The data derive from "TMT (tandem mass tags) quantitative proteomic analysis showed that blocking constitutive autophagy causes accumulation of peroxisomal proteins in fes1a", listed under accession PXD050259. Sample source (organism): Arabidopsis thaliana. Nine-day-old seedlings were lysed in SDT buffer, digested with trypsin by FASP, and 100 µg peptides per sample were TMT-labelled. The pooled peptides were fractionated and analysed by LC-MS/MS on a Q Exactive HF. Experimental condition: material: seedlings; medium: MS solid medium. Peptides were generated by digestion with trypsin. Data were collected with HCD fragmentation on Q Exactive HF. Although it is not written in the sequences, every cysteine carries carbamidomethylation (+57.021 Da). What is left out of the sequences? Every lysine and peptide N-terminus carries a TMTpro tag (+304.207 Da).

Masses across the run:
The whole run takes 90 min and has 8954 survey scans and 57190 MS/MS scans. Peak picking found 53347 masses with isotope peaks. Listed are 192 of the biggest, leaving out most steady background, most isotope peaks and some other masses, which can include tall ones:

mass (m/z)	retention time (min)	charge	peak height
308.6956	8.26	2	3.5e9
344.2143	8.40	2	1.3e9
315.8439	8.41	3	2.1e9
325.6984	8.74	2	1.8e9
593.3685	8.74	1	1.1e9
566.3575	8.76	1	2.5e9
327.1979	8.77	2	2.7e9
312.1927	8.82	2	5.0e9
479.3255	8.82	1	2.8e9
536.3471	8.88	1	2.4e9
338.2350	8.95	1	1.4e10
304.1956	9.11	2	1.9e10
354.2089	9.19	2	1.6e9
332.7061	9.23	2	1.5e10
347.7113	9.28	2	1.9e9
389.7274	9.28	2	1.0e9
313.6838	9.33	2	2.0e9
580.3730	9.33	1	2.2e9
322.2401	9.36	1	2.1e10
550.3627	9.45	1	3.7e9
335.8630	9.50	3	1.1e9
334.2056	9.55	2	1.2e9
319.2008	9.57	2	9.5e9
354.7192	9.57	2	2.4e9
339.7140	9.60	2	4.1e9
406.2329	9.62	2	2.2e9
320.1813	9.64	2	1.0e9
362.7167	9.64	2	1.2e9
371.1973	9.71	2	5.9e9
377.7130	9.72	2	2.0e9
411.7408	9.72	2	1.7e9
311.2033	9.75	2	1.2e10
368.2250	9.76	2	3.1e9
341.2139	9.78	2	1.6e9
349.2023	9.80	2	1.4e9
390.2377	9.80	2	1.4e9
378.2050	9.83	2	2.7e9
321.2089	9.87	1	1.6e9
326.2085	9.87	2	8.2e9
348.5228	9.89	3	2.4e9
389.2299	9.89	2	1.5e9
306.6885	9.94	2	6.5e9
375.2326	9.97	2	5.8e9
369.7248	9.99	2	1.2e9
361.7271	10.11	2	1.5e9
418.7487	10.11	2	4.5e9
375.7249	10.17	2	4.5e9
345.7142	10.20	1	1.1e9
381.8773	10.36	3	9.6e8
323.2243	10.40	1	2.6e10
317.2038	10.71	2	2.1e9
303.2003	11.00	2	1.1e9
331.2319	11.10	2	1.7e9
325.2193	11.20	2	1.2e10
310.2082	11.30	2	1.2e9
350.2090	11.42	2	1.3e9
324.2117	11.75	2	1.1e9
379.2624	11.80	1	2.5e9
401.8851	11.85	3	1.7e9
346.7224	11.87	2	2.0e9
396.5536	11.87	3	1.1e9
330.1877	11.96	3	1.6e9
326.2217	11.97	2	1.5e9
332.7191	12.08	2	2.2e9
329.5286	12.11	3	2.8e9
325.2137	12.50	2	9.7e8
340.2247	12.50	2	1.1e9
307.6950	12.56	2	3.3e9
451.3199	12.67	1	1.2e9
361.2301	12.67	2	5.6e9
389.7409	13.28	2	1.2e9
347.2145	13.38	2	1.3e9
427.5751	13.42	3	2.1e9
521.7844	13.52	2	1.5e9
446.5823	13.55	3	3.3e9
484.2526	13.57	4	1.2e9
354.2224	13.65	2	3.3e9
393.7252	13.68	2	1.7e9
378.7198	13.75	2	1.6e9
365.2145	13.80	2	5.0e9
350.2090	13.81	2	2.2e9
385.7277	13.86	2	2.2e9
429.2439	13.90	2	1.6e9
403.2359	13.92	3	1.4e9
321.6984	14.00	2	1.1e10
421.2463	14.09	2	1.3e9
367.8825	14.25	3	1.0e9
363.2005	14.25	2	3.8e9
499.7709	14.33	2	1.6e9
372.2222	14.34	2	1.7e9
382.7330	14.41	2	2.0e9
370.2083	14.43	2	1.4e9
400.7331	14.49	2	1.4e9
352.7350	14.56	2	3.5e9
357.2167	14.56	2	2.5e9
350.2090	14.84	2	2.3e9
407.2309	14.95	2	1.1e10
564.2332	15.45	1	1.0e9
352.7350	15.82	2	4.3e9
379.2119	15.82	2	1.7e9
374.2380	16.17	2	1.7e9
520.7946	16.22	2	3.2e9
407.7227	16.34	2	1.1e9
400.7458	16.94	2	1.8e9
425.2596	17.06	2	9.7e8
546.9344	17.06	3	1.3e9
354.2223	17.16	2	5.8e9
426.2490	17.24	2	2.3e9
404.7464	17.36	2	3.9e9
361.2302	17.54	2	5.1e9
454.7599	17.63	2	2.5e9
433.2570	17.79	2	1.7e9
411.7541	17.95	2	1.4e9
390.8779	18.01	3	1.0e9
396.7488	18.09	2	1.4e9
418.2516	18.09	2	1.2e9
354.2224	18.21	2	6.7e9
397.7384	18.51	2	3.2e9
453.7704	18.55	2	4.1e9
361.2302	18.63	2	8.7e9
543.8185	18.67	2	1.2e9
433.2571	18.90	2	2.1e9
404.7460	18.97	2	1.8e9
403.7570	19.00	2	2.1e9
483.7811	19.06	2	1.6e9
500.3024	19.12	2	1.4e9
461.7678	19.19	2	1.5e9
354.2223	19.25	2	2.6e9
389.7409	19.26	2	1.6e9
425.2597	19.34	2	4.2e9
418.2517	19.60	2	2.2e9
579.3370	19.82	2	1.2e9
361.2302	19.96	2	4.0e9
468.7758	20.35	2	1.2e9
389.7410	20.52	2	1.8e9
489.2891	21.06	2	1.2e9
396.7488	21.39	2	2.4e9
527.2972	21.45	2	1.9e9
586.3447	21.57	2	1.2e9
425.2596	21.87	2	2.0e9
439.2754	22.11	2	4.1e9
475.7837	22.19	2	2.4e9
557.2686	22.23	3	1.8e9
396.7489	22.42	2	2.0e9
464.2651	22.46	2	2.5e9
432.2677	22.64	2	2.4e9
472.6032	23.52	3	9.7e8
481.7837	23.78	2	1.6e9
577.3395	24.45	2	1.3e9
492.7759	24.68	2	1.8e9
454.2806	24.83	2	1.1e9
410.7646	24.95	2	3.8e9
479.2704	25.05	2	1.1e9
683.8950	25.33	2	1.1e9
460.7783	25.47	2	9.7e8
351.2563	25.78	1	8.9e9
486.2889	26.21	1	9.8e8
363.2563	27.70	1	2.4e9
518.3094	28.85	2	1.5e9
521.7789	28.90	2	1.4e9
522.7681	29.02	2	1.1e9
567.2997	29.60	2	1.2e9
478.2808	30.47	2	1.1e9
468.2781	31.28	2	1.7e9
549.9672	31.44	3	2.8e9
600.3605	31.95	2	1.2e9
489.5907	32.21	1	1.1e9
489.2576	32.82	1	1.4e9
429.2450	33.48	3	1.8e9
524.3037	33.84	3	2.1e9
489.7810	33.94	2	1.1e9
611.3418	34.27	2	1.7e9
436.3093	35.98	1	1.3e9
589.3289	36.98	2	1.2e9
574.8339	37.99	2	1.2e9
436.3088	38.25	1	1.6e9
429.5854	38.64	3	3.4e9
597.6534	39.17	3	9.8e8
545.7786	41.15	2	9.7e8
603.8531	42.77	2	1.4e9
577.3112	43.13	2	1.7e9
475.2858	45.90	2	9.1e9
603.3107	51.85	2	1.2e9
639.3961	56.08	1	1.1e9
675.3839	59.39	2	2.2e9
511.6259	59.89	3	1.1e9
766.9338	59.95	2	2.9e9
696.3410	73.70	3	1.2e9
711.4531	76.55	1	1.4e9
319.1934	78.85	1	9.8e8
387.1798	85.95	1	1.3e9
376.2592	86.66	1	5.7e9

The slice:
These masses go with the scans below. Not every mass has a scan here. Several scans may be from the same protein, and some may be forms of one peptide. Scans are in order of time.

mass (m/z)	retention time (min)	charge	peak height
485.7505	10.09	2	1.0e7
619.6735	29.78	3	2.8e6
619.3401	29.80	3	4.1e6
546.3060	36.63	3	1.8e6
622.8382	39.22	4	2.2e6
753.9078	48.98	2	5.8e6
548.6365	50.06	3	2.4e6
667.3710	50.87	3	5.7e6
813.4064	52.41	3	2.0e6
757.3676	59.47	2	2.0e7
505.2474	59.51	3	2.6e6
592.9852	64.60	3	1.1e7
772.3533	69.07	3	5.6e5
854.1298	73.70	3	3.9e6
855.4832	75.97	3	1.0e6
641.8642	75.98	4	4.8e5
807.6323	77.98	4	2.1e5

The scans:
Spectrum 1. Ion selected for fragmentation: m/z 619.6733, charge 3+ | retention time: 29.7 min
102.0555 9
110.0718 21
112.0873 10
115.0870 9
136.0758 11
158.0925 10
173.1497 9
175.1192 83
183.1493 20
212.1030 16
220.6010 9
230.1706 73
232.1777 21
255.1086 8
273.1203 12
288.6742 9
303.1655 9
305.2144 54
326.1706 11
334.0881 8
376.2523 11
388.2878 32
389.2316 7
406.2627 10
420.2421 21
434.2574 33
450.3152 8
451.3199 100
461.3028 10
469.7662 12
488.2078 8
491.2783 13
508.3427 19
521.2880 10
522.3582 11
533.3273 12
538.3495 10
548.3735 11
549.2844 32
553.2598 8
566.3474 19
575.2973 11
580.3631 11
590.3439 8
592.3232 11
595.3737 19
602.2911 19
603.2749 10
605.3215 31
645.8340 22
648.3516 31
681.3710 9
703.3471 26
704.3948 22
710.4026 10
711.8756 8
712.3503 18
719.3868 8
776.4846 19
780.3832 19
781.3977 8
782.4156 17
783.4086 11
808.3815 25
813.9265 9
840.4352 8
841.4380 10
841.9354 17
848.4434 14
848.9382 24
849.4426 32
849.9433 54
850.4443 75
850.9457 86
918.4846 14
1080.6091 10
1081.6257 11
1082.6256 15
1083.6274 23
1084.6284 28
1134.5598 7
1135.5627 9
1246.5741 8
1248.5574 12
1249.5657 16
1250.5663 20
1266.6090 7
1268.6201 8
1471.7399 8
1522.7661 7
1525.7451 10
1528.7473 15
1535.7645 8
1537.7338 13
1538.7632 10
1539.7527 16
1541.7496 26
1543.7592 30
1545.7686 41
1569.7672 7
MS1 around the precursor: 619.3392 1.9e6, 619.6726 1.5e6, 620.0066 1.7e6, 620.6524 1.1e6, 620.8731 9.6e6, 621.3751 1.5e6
Fragment ions: 102.06 [immonium E] | 112.09 [immonium R-NH3] | 305.21 [whole tag] | 406.26 [a1] | 434.26 [b1] | 451.32 [y1] | 469.77 [y5++] | 491.28 [b2] | 566.35 [y2] | 605.32 [b3] | 645.83 [b9++] | 681.37 [y3] | 703.35 [b10++] | 704.39 [b4] | 711.88 [y10++] | 782.42 [y4] | 918.48 [b6]
Possible sequences:
  EGNVVDRTDDK picked at isotope +1: high, 99%
From: hypothetical protein (AT9943_LOCUS1823, A0A7G2DUH3)

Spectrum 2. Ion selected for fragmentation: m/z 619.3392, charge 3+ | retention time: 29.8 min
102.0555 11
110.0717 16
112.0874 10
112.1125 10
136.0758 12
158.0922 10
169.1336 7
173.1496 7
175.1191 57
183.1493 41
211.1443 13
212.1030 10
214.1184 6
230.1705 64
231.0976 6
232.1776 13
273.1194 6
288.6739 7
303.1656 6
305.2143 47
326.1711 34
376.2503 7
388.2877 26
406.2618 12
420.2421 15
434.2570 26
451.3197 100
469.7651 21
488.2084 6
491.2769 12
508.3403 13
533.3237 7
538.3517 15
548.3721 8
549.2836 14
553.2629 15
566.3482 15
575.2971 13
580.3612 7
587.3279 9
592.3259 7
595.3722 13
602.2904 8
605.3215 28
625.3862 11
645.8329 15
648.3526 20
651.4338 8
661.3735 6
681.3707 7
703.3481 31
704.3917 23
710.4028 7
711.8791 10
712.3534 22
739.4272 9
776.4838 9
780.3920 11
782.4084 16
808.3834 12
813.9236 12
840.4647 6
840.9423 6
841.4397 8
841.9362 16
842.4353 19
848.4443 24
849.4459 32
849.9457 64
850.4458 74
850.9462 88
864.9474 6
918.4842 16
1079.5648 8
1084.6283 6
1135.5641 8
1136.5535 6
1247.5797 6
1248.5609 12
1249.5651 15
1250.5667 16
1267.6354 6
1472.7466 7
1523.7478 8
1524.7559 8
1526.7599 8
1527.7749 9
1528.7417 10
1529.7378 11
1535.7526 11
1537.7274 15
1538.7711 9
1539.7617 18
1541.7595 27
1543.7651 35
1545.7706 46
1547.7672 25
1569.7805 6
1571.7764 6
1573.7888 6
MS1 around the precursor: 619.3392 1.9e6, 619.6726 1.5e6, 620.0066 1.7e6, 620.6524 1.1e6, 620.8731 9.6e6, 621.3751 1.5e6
Fragment ions: 102.06 [immonium E] | 112.09 [immonium R-NH3] | 305.21 [whole tag] | 406.26 [a1] | 434.26 [b1] | 451.32 [y1] | 469.77 [y5++] | 491.28 [b2] | 566.35 [y2] | 605.32 [b3] | 645.83 [b9++] | 681.37 [y3] | 703.35 [b10++] | 704.39 [b4] | 711.88 [y10++] | 918.48 [b6]
Possible sequences:
  EGNVVDRTDDK: high, 99%
From: hypothetical protein (AT9943_LOCUS1823, A0A7G2DUH3)

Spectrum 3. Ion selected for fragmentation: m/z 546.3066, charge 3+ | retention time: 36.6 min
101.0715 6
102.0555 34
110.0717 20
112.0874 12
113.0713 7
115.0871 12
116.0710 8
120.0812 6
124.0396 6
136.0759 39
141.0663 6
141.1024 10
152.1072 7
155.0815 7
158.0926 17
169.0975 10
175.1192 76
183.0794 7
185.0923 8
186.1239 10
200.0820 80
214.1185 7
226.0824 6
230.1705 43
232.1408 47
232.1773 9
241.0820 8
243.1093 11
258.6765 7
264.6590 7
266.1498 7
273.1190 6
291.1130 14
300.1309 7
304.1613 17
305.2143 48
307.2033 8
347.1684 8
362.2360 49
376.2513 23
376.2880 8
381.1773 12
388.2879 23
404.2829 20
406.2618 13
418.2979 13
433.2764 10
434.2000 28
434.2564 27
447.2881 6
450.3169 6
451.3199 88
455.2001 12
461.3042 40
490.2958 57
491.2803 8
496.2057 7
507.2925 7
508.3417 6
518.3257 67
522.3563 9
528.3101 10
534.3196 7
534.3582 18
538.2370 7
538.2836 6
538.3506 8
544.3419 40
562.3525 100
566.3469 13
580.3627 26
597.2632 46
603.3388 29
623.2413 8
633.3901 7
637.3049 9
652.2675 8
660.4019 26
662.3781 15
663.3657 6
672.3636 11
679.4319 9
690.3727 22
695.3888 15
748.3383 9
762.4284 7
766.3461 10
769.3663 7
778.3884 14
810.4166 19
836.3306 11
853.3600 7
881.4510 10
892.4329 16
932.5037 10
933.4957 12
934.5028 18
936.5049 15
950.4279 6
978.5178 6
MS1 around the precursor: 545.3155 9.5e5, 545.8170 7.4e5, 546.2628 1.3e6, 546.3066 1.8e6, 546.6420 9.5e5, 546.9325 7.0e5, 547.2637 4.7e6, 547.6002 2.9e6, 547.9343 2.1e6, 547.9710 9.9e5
Fragment ions: 102.06 [immonium E] | 266.15 [int. PPA] | 305.21 [whole tag] | 376.29 [a1] | 381.18 [int. PPAN(+0.98)] | 404.28 [b1] | 451.32 [y1] | 461.30 [b2] | 496.21 [int. PPAN(+0.98)D] | 534.36 [a3] | 538.28 [y7++] | 544.34 [b3-H2O] | 562.35 [b3] | 580.36 [y2] | 695.39 [y3] | 810.42 [y4] | 881.45 [y5]
Possible sequences:
  VGTPPAN(+0.98)DEK: high, 99%
From: Thioredoxin-like protein CDSP32, chloroplastic (CDSP32, Q9SGS4)

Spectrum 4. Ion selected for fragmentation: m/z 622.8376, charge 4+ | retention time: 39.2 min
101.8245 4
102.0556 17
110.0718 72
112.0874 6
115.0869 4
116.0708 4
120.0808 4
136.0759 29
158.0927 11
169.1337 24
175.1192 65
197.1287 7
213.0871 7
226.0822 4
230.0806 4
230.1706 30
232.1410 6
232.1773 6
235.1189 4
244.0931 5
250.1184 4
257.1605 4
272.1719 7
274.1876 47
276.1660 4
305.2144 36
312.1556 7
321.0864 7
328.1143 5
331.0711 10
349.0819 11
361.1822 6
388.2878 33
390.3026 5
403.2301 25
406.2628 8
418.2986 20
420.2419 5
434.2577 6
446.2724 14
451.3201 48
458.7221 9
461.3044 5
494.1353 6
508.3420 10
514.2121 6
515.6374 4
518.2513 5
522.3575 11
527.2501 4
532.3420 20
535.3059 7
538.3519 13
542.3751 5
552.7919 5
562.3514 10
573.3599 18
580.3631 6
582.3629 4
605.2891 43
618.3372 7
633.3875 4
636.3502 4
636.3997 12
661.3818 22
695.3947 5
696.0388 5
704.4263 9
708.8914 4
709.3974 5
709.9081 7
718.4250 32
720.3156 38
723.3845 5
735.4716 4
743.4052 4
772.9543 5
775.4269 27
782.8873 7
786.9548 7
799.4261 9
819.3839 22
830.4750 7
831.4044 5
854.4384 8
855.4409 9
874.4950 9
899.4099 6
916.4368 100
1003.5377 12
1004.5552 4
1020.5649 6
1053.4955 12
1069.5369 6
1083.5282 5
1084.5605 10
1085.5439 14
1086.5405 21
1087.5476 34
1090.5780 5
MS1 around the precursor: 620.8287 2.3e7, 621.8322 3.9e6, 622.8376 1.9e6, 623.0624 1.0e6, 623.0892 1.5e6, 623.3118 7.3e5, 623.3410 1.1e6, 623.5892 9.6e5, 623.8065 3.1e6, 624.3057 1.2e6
Fragment ions: 102.06 [immonium E] | 110.07 [immonium H] | 112.09 [immonium R-NH3] | 158.09 [y1-NH3] | 169.13 [int. PV-CO] | 175.12 [y1] | 197.13 [int. PV] | 226.08 [int. NE-H2O] | 235.12 [int. HP] | 244.09 [int. NE] | 257.16 [y2-NH3] | 274.19 [y2] | 305.21 [whole tag] | 312.16 [int. PVD] | 390.30 [a1] | 403.23 [y3] | 418.30 [b1] | 458.72 [y8++] | 514.21 [int. PVDSD] | 518.25 [y4] | 527.25 [y9++] | 532.34 [b2] | 562.35 [int. EK] | 605.29 [y5] | 618.34 [p-H2O++++] | 633.39 [a3] | 661.38 [b3] | 696.04 [b13+++] | 709.91 [b7-NH3++] | 718.43 [b7++] | 720.32 [y6] | 743.41 [y10++] | 775.43 [b4] | 786.95 [b8++] | 819.38 [y7] | 874.50 [b5] | 899.41 [y8-NH3] | 916.44 [y8] | 1003.54 [b6] | 1053.50 [y9]
Possible sequences:
  LNENVEKHPVDSDEVR: high, 99%
From: hypothetical protein (AT9943_LOCUS1823, A0A7G2DUH3)

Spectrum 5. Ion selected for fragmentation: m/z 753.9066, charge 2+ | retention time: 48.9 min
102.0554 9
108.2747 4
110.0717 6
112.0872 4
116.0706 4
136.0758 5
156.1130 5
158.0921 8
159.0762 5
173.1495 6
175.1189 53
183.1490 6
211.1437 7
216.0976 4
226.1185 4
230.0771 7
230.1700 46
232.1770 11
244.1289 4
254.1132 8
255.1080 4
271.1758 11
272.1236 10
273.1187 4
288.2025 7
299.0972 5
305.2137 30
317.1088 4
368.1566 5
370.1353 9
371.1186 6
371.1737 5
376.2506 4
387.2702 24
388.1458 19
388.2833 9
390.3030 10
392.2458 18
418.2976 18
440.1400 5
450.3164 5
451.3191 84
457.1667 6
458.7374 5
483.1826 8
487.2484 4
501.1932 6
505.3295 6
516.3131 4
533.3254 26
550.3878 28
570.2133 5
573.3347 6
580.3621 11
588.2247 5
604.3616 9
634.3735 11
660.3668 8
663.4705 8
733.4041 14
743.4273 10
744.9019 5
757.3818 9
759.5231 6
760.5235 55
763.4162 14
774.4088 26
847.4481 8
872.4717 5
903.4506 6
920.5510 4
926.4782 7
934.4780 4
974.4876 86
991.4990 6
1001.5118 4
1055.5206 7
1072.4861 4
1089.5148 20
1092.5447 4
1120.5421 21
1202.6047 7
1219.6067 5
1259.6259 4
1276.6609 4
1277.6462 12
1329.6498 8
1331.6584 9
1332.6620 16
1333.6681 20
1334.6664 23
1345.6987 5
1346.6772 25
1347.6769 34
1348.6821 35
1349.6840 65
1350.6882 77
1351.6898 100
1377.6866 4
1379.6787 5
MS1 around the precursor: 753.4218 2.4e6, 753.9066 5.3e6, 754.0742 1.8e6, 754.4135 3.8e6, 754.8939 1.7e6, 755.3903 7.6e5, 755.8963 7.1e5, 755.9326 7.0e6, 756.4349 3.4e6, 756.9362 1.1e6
Fragment ions: 102.06 [immonium E] | 112.09 [immonium R-NH3] | 158.09 [y1-NH3] | 175.12 [y1] | 271.18 [y2-NH3] | 288.20 [y2] | 305.21 [whole tag] | 387.27 [y3] | 388.15 [int. ENSG] | 390.30 [a1] | 418.30 [b1] | 505.33 [a2] | 516.31 [y4] | 533.33 [b2] | 573.33 [y5] | 604.36 [b3] | 660.37 [y6] | 733.40 [b4] | 744.90 [p-H2O++] | 757.38 [y7-NH3] | 774.41 [y7] | 847.45 [b5] | 903.45 [y8] | 934.48 [b6] | 974.49 [y9] | 991.50 [b7] | 1072.49 [y10-NH3] | 1089.51 [y10] | 1092.54 [a8] | 1120.54 [b8] | 1219.61 [b9]
Possible sequences:
  LDAENSGEVLR: high, 99%
From: Bifunctional aspartokinase/homoserine dehydrogenase 2, chloroplastic (AKHSDH2, O81852)
Probable second peptide in the scan: SIEEYEK, 2+, precursor 753.42. Ions: 451.32 [y1] | 580.36 [y2] | 634.37 [b3] | 743.43 [y3] | 763.42 [b4] | 872.47 [y4] | 926.48 [b5] | 1001.51 [y5] | 1055.52 [b6]

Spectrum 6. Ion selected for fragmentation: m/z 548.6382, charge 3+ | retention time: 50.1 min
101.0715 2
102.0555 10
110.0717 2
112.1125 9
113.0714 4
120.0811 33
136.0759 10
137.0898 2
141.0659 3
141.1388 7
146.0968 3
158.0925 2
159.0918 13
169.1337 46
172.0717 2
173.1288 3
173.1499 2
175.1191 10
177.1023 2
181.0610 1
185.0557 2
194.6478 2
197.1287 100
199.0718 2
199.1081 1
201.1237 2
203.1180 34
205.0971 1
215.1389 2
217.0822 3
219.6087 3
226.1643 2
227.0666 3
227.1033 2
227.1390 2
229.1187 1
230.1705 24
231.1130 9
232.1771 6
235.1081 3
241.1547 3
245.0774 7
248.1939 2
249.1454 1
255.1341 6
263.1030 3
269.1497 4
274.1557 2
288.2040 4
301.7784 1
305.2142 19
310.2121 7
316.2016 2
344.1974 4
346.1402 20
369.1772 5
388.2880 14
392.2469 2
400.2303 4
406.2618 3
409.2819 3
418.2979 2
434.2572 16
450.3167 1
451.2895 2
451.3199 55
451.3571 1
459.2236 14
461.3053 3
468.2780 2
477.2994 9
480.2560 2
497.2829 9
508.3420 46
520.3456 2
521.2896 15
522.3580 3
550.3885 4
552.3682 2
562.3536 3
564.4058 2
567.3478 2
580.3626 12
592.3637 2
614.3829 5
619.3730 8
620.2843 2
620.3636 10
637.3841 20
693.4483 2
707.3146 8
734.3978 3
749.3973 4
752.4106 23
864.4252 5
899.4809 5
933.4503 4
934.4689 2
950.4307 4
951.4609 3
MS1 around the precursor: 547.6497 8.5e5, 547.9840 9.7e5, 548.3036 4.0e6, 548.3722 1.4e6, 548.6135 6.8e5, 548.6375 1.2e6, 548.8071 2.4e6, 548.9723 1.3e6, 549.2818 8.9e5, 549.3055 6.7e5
Fragment ions: 102.06 [immonium E] | 226.16 [y1++] | 305.21 [whole tag] | 392.25 [b1] | 451.32 [y1] | 521.29 [b2] | 562.35 [y2-H2O] | 580.36 [y2] | 592.36 [a3] | 620.36 [b3] | 693.45 [y3] | 749.40 [b4] | 864.43 [b5] | 933.45 [b6-H2O] | 951.46 [b6]
Possible sequences:
  SEVEDSLEK: fairly high, 90%
From: hypothetical protein (AT9943_LOCUS1823, A0A7G2DUH3)

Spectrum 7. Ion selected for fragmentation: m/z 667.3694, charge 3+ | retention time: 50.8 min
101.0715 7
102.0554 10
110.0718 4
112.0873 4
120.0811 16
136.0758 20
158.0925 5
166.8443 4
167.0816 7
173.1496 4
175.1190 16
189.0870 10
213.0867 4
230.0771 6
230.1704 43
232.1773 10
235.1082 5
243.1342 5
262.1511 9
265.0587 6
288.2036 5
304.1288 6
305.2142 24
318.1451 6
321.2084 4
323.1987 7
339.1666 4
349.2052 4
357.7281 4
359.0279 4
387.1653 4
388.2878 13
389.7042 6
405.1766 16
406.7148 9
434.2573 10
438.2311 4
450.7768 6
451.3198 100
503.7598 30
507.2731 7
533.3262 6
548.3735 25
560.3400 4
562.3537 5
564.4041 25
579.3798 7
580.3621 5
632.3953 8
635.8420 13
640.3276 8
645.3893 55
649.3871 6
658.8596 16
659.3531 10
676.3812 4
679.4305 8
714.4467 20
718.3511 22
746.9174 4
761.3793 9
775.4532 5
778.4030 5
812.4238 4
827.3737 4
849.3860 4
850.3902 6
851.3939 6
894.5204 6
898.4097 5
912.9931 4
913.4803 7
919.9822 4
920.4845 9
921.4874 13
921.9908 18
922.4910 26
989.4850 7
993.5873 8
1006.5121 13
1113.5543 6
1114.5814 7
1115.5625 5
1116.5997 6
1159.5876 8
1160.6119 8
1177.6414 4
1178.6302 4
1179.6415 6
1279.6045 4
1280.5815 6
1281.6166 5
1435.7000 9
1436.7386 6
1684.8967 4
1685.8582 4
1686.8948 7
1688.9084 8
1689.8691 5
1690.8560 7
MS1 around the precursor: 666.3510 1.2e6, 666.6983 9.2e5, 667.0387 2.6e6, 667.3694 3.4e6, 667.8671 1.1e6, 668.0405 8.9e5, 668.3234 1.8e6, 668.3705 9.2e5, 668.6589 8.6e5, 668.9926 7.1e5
Fragment ions: 101.07 [immonium Q] | 112.09 [immonium R-NH3] | 305.21 [whole tag] | 387.17 [int. DRD] | 389.70 [b4++] | 451.32 [y1] | 503.76 [b6++] | 507.27 [b2] | 564.40 [y2] | 679.43 [y3] | 718.35 [b10++] | 746.92 [y10++] | 761.38 [b4-NH3] | 778.40 [b4] | 894.52 [y5] | 989.49 [b6-NH3] | 993.59 [y6] | 1006.51 [b6] | 1435.70 [b10]
Possible sequences:
  SDRDLDVSQDLK picked at isotope +1: high, 99%
From: hypothetical protein (AT9943_LOCUS1823, A0A7G2DUH3)

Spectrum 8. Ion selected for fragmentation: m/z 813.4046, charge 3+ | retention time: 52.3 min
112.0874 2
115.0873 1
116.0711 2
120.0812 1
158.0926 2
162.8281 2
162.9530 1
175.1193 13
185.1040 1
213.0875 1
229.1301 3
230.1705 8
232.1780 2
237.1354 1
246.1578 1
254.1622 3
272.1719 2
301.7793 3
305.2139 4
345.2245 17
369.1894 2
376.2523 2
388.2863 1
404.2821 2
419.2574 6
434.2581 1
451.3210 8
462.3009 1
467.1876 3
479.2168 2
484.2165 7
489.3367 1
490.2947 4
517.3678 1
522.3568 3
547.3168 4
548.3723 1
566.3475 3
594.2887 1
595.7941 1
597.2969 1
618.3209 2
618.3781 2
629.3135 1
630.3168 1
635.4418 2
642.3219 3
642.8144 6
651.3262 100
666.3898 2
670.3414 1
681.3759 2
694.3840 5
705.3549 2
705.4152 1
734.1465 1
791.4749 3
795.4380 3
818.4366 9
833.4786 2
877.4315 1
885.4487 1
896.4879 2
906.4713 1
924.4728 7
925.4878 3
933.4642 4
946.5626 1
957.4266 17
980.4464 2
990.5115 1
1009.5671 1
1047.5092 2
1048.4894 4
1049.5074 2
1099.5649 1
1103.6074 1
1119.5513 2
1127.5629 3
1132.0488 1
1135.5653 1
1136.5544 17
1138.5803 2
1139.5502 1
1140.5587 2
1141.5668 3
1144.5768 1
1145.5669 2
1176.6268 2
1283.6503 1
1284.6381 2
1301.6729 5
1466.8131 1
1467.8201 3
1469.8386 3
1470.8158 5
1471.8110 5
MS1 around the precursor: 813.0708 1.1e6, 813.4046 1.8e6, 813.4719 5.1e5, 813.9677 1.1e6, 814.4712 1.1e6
Fragment ions: 112.09 [immonium R-NH3] | 120.08 [immonium F] | 158.09 [y1-NH3] | 175.12 [y1] | 213.09 [int. PD] | 229.13 [y2-NH3] | 246.16 [y2] | 254.16 [int. PR] | 305.21 [whole tag] | 345.22 [y3] | 369.19 [int. DPR] | 419.26 [b1] | 462.30 [a2] | 484.22 [int. DPRD] | 490.29 [b2] | 547.32 [b3] | 594.29 [y11-NH3++] | 597.30 [int. PRDDL] | 618.32 [y6] | 642.32 [y12-H2O++] | 642.81 [y12-NH3++] | 651.33 [y12++] | 666.39 [a4] | 694.38 [b4] | 705.35 [y7] | 795.44 [b5] | 818.44 [y8] | 906.47 [b6-H2O] | 924.47 [b6] | 933.46 [y9] | 1048.49 [y10] | 1132.05 [b19++] | 1136.55 [b8]
Possible sequences:
  NAGFTEPDPRDDLSGTDVAR picked at isotope +1: high, 99%
From: Bifunctional aspartokinase/homoserine dehydrogenase 2, chloroplastic (AKHSDH2, O81852)

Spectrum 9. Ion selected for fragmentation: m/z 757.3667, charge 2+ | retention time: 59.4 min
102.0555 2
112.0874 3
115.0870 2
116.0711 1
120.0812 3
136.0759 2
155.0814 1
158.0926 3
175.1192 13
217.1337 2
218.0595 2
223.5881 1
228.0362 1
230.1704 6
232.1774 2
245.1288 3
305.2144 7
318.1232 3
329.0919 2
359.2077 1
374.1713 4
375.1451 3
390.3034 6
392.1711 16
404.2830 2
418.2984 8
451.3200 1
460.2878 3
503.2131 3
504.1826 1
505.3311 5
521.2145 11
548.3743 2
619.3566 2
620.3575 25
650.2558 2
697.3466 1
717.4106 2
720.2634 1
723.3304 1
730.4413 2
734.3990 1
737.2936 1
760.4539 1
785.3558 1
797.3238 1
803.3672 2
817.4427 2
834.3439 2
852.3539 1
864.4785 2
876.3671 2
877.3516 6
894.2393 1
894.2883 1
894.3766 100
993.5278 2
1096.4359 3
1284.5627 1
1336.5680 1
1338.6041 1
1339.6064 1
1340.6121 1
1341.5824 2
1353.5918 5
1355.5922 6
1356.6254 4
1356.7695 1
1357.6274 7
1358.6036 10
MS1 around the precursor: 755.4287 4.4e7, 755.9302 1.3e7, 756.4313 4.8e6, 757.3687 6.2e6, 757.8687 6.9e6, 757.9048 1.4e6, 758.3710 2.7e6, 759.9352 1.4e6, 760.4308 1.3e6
Fragment ions: 102.06 [immonium E] | 112.09 [immonium R-NH3] | 120.08 [immonium F] | 158.09 [y1-NH3] | 175.12 [y1] | 217.13 [int. PF-CO] | 218.06 [int. GC] | 245.13 [int. PF] | 305.21 [whole tag] | 318.12 [y2-NH3] | 374.17 [int. PFE] | 375.15 [y3-NH3] | 390.30 [a1] | 392.17 [y3] | 418.30 [b1] | 503.21 [int. PFEE] | 504.18 [y4-NH3] | 505.33 [b2] | 521.21 [y4] | 620.36 [b3] | 650.26 [y5] | 717.41 [b4] | 720.26 [int. PFEEGC] | 797.32 [y6] | 864.48 [b5] | 876.37 [y7-H2O] | 877.35 [y7-NH3] | 894.38 [y7] | 993.53 [b6] | 1096.44 [y9] | 1339.61 [b9] | 1340.61 [b9 M+1]
Possible sequences:
  ISDPFEEGCR: high, 99%
From: Aminoaldehyde dehydrogenase ALDH10A9, peroxisomal (ALDH10A9, Q9STS1)

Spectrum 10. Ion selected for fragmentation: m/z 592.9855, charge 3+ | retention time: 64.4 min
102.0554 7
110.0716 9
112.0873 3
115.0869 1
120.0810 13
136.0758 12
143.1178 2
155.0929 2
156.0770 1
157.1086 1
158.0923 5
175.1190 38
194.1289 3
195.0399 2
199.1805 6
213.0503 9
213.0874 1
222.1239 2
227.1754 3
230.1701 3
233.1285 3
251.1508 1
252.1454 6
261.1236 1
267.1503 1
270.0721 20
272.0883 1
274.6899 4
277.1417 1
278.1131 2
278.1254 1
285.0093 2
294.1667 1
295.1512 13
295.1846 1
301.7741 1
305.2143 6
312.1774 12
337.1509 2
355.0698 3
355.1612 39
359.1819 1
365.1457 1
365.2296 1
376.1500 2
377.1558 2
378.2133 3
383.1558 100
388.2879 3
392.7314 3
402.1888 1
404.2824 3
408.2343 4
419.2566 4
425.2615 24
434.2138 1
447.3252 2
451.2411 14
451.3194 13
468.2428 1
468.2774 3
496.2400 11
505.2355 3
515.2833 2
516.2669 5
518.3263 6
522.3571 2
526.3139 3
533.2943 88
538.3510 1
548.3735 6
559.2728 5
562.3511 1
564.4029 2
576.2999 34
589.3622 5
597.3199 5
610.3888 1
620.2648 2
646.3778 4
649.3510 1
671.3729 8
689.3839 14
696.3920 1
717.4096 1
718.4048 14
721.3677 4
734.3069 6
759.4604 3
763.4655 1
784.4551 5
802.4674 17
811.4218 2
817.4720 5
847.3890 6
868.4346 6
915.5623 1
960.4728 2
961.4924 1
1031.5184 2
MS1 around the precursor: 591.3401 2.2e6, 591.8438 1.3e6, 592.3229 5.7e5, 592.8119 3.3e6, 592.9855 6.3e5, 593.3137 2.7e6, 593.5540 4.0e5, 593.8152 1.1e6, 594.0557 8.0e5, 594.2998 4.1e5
Fragment ions: 102.06 [immonium E] | 112.09 [immonium R-NH3] | 157.11 [y1-H2O] | 158.09 [y1-NH3] | 175.12 [y1] | 305.21 [whole tag] | 419.26 [b1] | 505.24 [y4] | 518.33 [b2] | 589.36 [b3] | 620.26 [y5] | 718.40 [b4] | 734.31 [y6] | 817.47 [b5] | 847.39 [y7] | 960.47 [y8]
Possible sequences:
  NVAEVIINDNSER: fairly high, 90%
From: Bifunctional aspartokinase/homoserine dehydrogenase 2, chloroplastic (AKHSDH2, O81852)

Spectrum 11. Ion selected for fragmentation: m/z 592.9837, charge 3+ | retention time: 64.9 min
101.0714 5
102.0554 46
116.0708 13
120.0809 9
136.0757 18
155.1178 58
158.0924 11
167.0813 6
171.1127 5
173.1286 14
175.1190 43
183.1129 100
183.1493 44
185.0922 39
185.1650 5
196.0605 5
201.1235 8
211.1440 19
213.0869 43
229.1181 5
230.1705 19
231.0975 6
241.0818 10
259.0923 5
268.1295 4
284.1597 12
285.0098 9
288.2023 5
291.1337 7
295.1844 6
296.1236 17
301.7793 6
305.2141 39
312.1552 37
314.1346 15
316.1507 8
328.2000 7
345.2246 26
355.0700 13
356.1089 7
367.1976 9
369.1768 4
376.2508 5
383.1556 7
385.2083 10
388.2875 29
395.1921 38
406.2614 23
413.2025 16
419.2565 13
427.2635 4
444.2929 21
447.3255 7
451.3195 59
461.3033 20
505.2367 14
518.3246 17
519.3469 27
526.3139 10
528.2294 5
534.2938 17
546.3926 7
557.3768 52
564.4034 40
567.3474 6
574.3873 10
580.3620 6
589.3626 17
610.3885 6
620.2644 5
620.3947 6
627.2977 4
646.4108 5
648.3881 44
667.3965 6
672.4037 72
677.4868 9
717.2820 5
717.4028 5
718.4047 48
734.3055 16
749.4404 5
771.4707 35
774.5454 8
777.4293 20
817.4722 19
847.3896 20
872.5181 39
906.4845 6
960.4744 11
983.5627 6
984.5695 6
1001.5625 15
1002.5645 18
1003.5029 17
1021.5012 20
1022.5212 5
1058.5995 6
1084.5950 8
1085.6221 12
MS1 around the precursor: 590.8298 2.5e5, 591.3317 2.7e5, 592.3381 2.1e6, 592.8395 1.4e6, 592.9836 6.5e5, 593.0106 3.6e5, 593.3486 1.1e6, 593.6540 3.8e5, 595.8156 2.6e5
The same precursor as scan 10. The peaks in common include scan 10's b4, b5, y1, y4, y5, y6, y7 and y8.
Fragment ions: 102.06 [immonium E] | 158.09 [y1-NH3] | 175.12 [y1] | 305.21 [whole tag] | 419.26 [b1] | 505.24 [y4] | 518.32 [b2] | 589.36 [b3] | 620.26 [y5] | 717.28 [y6-NH3] | 718.40 [b4] | 734.31 [y6] | 817.47 [b5] | 847.39 [y7] | 960.47 [y8]
Possible sequences:
  NVAEVIINDNSER: fairly high, 90%
From: Bifunctional aspartokinase/homoserine dehydrogenase 2, chloroplastic (AKHSDH2, O81852)

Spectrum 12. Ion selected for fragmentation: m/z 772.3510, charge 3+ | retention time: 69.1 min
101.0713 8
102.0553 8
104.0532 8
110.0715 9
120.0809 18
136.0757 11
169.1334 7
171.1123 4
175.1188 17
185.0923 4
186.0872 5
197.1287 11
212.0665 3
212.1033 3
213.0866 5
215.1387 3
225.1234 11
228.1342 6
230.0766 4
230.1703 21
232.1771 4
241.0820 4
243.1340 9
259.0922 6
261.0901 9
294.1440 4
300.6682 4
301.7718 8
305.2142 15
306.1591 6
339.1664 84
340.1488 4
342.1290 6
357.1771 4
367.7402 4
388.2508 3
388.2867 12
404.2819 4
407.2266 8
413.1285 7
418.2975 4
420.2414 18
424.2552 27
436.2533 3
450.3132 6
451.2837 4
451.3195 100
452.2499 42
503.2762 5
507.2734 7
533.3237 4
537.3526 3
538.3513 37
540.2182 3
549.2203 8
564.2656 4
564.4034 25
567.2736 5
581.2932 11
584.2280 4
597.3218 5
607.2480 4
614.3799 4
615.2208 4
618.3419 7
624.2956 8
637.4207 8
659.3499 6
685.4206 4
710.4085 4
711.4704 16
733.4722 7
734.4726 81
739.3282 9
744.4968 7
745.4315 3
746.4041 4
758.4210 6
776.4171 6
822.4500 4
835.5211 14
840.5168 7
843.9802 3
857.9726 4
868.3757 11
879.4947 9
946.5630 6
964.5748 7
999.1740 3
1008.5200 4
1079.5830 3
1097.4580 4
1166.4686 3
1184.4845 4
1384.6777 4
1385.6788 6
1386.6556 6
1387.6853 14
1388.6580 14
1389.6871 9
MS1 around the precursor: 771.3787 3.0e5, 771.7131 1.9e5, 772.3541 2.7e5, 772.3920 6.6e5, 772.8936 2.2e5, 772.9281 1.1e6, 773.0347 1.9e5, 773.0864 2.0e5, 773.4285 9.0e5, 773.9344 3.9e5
Fragment ions: 102.06 [immonium E] | 104.05 [immonium M] | 120.08 [immonium F] | 305.21 [whole tag] | 424.26 [a1] | 451.32 [y1] | 452.25 [b1] | 503.28 [b2-CH4SO] | 564.40 [y2] | 567.27 [b2] | 624.30 [b3] | 711.47 [y3] | 739.33 [b4] | 840.52 [y4] | 868.38 [b5] | 1097.46 [b7] | 1166.47 [b8-H2O] | 1184.48 [b8]
Possible sequences:
  M(+15.99)N(+0.98)GDENDSCMEFLK: high, 99%
From: Thioredoxin-like protein CDSP32, chloroplastic (CDSP32, Q9SGS4)

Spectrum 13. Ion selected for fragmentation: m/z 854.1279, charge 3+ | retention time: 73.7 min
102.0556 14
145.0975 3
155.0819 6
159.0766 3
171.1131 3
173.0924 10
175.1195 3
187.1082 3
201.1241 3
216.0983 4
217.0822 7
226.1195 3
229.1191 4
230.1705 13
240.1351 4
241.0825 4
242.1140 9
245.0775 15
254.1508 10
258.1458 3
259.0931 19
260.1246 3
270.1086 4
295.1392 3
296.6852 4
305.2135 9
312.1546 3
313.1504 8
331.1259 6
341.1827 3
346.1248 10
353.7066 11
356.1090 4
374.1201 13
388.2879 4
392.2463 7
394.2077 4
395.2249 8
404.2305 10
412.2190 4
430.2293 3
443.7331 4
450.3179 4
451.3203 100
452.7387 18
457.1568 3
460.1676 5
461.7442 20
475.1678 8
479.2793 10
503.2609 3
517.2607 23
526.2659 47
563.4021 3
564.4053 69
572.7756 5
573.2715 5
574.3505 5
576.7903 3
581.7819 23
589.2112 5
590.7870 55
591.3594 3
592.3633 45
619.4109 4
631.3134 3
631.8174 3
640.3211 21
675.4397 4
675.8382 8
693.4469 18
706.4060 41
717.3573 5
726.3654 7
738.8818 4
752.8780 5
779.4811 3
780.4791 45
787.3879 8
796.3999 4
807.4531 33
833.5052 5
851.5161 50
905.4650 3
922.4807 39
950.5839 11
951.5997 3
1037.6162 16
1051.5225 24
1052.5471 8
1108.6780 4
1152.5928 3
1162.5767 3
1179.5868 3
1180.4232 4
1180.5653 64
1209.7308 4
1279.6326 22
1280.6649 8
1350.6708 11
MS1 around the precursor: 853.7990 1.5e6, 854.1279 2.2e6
Fragment ions: 102.06 [immonium E] | 145.10 [int. AT-CO] | 155.08 [int. AT-H2O] | 159.08 [int. AS] | 171.11 [int. VA] | 173.09 [int. AT] | 187.11 [int. SV] | 201.12 [int. SI] | 216.10 [int. NT] | 217.08 [int. TD] | 229.12 [int. EV] | 240.14 [int. ASV-H2O] | 241.08 [int. EE-H2O] | 242.11 [int. TAS-H2O] | 245.08 [int. DE] | 258.15 [int. ASV] | 259.09 [int. EE] | 260.12 [int. TAS] | 305.21 [whole tag] | 331.13 [int. NTD] | 346.12 [int. TDE] | 356.11 [int. DEE-H2O] | 374.12 [int. DEE] | 392.25 [b1] | 451.32 [y1] | 460.17 [int. NTDE] | 475.17 [int. TDEE] | 479.28 [b2] | 564.41 [y2] | 574.35 [b3-H2O] | 592.36 [b3] | 675.44 [y3-H2O] | 693.45 [y3] | 706.41 [b4] | 780.48 [y4] | 807.45 [b5] | 833.51 [y5-H2O] | 851.52 [y5] | 922.48 [b6] | 950.58 [y6] | 1037.62 [y7] | 1051.52 [b7] | 1180.57 [b8] | 1279.63 [b9] | 1350.67 [b10]
Possible sequences:
  SSINTDEEVATASVASEIK picked at isotope +1: high, 99%
From: hypothetical protein (AT9943_LOCUS1823, A0A7G2DUH3)

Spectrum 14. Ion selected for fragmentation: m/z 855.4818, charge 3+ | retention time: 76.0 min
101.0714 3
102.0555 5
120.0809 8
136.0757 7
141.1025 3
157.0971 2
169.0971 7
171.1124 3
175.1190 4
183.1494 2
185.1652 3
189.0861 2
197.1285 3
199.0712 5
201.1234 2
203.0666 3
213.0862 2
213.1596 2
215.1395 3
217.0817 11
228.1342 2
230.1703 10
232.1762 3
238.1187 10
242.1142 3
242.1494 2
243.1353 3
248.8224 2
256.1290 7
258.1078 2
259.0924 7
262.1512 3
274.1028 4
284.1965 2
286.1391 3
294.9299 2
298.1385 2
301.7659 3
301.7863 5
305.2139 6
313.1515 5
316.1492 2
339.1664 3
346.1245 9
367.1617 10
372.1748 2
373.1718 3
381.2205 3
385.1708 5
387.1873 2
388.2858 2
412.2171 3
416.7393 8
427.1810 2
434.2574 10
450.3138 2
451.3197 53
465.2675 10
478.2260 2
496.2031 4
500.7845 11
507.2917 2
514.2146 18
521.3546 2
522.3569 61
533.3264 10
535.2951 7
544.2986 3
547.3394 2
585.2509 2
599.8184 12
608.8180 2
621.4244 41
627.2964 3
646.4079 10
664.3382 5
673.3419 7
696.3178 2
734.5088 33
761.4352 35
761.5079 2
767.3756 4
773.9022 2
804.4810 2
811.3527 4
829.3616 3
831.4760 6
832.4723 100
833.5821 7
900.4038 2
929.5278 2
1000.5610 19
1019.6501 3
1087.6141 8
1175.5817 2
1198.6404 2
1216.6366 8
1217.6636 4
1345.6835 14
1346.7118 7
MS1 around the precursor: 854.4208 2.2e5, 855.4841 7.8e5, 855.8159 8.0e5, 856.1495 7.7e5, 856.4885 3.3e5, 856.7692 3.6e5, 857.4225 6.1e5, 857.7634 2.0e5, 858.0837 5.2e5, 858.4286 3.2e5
Fragment ions: 102.06 [immonium E] | 141.10 [int. AP-CO] | 169.10 [int. AP] | 171.11 [int. AV] | 185.17 [int. VL-CO] | 189.09 [int. SE-CO] | 199.07 [int. SE-H2O] | 201.12 [int. IS] | 203.07 [int. SD] | 213.16 [int. VL] | 215.14 [int. EI-CO] | 217.08 [int. SE] | 238.12 [int. PAS-H2O] | 243.14 [int. EI] | 256.13 [int. PAS] | 259.09 [int. EE] | 274.10 [int. SDA] | 284.20 [int. AVI] | 286.14 [int. DAV] | 298.14 [int. ISD-H2O] | 305.21 [whole tag] | 316.15 [int. ISD] | 346.12 [int. SEE] | 372.17 [int. EEI] | 373.17 [int. SDAV] | 385.17 [int. PASE] | 387.19 [int. ISDA] | 434.26 [b1] | 451.32 [y1] | 514.21 [int. PASEE] | 522.36 [y2] | 533.33 [b2] | 621.42 [y3] | 627.30 [int. PASEEI] | 646.41 [b3] | 734.51 [y4] | 761.44 [b4] | 804.48 [a5] | 832.47 [b5] | 833.58 [y5] | 929.53 [b6] | 1000.56 [b7] | 1019.65 [y7] | 1216.64 [b9] | 1345.68 [b10]
Possible sequences:
  EVLDAPASEEISDAVIVAK: high, 99%
From: hypothetical protein (AT9943_LOCUS1823, A0A7G2DUH3)

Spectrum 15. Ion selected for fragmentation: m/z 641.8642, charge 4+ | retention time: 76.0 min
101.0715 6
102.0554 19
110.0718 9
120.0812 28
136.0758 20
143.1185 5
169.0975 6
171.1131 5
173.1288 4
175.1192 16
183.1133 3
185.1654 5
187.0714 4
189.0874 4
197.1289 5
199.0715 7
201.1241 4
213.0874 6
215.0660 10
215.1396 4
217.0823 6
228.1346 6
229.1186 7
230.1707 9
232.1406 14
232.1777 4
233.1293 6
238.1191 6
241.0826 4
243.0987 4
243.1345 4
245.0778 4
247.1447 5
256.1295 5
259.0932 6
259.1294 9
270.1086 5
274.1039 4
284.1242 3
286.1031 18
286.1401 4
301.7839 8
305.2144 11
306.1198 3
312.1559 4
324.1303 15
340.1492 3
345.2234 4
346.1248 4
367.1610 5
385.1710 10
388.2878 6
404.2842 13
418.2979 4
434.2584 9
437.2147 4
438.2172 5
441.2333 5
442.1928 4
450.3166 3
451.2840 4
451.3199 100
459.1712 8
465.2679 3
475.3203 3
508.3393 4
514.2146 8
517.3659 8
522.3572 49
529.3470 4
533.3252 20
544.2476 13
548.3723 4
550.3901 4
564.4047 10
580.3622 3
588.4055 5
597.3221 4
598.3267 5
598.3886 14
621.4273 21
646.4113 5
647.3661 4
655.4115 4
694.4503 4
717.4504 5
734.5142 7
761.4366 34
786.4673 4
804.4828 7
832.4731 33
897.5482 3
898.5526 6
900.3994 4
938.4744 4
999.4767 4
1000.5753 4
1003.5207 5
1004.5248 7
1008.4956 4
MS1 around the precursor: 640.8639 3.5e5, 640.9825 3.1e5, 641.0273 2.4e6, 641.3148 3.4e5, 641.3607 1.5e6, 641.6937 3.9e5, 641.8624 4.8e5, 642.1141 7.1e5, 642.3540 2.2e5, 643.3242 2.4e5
Same neutral mass as scan 14, in a different charge state and at about the same time. Shared peaks include scan 14's b3, b4, b5, b7, y1, y2, y3 and y4.
Fragment ions: 102.06 [immonium E] | 238.12 [int. PAS-H2O] | 256.13 [int. PAS] | 274.10 [int. SDA] | 284.12 [int. DAP] | 286.14 [int. DAV] | 305.21 [whole tag] | 346.12 [int. SEE] | 385.17 [int. PASE] | 434.26 [b1] | 451.32 [y1] | 514.21 [int. PASEE] | 522.36 [y2] | 533.33 [b2] | 621.43 [y3] | 646.41 [b3] | 734.51 [y4] | 761.44 [b4] | 832.47 [b5] | 1000.58 [b7]
Possible sequences:
  EVLDAPASEEISDAVIVAK: high, 99%
From: hypothetical protein (AT9943_LOCUS1823, A0A7G2DUH3)
Probable second peptide in the scan: VIAESLSEEEIAGLR, 3+, precursor 640.69. Ions: 175.12 [y1] | 345.22 [y3] | 517.37 [b2] | 529.35 [y5] | 588.41 [b3] | 717.45 [b4] | 804.48 [b5]

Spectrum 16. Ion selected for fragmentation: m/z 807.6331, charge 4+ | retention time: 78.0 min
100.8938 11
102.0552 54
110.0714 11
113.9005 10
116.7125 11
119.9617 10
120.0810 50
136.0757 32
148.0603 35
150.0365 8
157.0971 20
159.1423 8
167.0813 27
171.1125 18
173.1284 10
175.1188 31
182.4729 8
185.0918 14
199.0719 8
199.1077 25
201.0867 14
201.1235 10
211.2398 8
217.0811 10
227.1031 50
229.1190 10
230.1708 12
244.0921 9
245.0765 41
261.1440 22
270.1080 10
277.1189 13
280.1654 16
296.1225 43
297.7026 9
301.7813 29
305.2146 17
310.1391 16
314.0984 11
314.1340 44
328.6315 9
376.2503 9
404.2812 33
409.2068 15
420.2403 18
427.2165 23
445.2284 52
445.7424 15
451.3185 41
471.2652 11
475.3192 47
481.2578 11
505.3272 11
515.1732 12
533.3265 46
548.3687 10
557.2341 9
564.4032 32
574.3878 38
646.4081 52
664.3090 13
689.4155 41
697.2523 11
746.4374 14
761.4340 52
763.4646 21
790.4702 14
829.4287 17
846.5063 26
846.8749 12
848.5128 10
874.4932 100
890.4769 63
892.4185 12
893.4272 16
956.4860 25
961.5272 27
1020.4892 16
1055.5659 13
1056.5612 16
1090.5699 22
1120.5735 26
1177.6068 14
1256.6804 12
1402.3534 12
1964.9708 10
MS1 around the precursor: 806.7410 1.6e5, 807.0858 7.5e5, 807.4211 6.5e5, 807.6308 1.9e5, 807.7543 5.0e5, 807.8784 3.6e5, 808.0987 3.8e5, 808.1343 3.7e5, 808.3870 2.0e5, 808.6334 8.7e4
Fragment ions: 102.06 [immonium E] | 120.08 [immonium F] | 148.06 [y1] | 261.14 [y2] | 305.21 [whole tag] | 420.24 [b1] | 427.22 [y4-H2O] | 445.23 [y4] | 505.33 [a2] | 533.33 [b2] | 646.41 [b3] | 761.43 [b4] | 890.48 [b5]
Possible sequences:
  DLLDEAESSNSEDVFESNPTEVAPSLE: fairly high, 90%
From: hypothetical protein (AT9943_LOCUS5426, A0A7G2E4E8)
Probable second peptide in the scan: VAVDGQPESIVQDIENM(+15.99)VR, 3+, precursor 807.09. Ions: 175.12 [y1] | 475.32 [b2] | 574.39 [b3] | 664.31 [y5] | 689.42 [b4] | 746.44 [b5] | 874.49 [b6] | 892.42 [y7]

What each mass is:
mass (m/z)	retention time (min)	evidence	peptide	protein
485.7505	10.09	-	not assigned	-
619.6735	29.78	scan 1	EGNVVDRTDDK picked at isotope +1	hypothetical protein (A0A7G2DUH3)
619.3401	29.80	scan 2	EGNVVDRTDDK	hypothetical protein (A0A7G2DUH3)
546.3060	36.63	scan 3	VGTPPAN(+0.98)DEK	CDSP32
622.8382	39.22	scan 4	LNENVEKHPVDSDEVR	hypothetical protein (A0A7G2DUH3)
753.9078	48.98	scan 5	LDAENSGEVLR	AKHSDH2
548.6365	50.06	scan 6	SEVEDSLEK	hypothetical protein (A0A7G2DUH3)
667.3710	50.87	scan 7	SDRDLDVSQDLK picked at isotope +1	hypothetical protein (A0A7G2DUH3)
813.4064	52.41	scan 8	NAGFTEPDPRDDLSGTDVAR picked at isotope +1	AKHSDH2
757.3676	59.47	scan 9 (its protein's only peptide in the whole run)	ISDPFEEGCR	ALDH10A9 (rests on one peptide)
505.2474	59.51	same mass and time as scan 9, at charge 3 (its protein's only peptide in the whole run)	ISDPFEEGCR	ALDH10A9 (rests on one peptide)
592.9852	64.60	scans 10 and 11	NVAEVIINDNSER	AKHSDH2
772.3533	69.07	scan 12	M(+15.99)N(+0.98)GDENDSCMEFLK	CDSP32
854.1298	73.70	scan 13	SSINTDEEVATASVASEIK picked at isotope +1	hypothetical protein (A0A7G2DUH3)
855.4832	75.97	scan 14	EVLDAPASEEISDAVIVAK	hypothetical protein (A0A7G2DUH3)
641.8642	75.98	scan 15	EVLDAPASEEISDAVIVAK	hypothetical protein (A0A7G2DUH3)
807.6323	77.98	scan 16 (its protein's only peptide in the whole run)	DLLDEAESSNSEDVFESNPTEVAPSLE	hypothetical protein (A0A7G2E4E8) (rests on one peptide)

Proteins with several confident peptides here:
- Scans 1, 2, 4, 6, 7, 13, 14 and 15: 6 peptides of hypothetical protein (AT9943_LOCUS1823, A0A7G2DUH3). These scans cover residues 138-146, 219-246, 435-453, 695-713 and 747-757 of its 1371 residues.
- Scans 3 and 12: 2 peptides of Thioredoxin-like protein CDSP32, chloroplastic (CDSP32, Q9SGS4). These scans cover residues 65-74 and 245-258 of its 302 residues.
- Scans 5, 8, 10 and 11: 3 peptides of Bifunctional aspartokinase/homoserine dehydrogenase 2, chloroplastic (AKHSDH2, O81852). These scans cover residues 107-119, 756-775 and 828-838 of its 916 residues.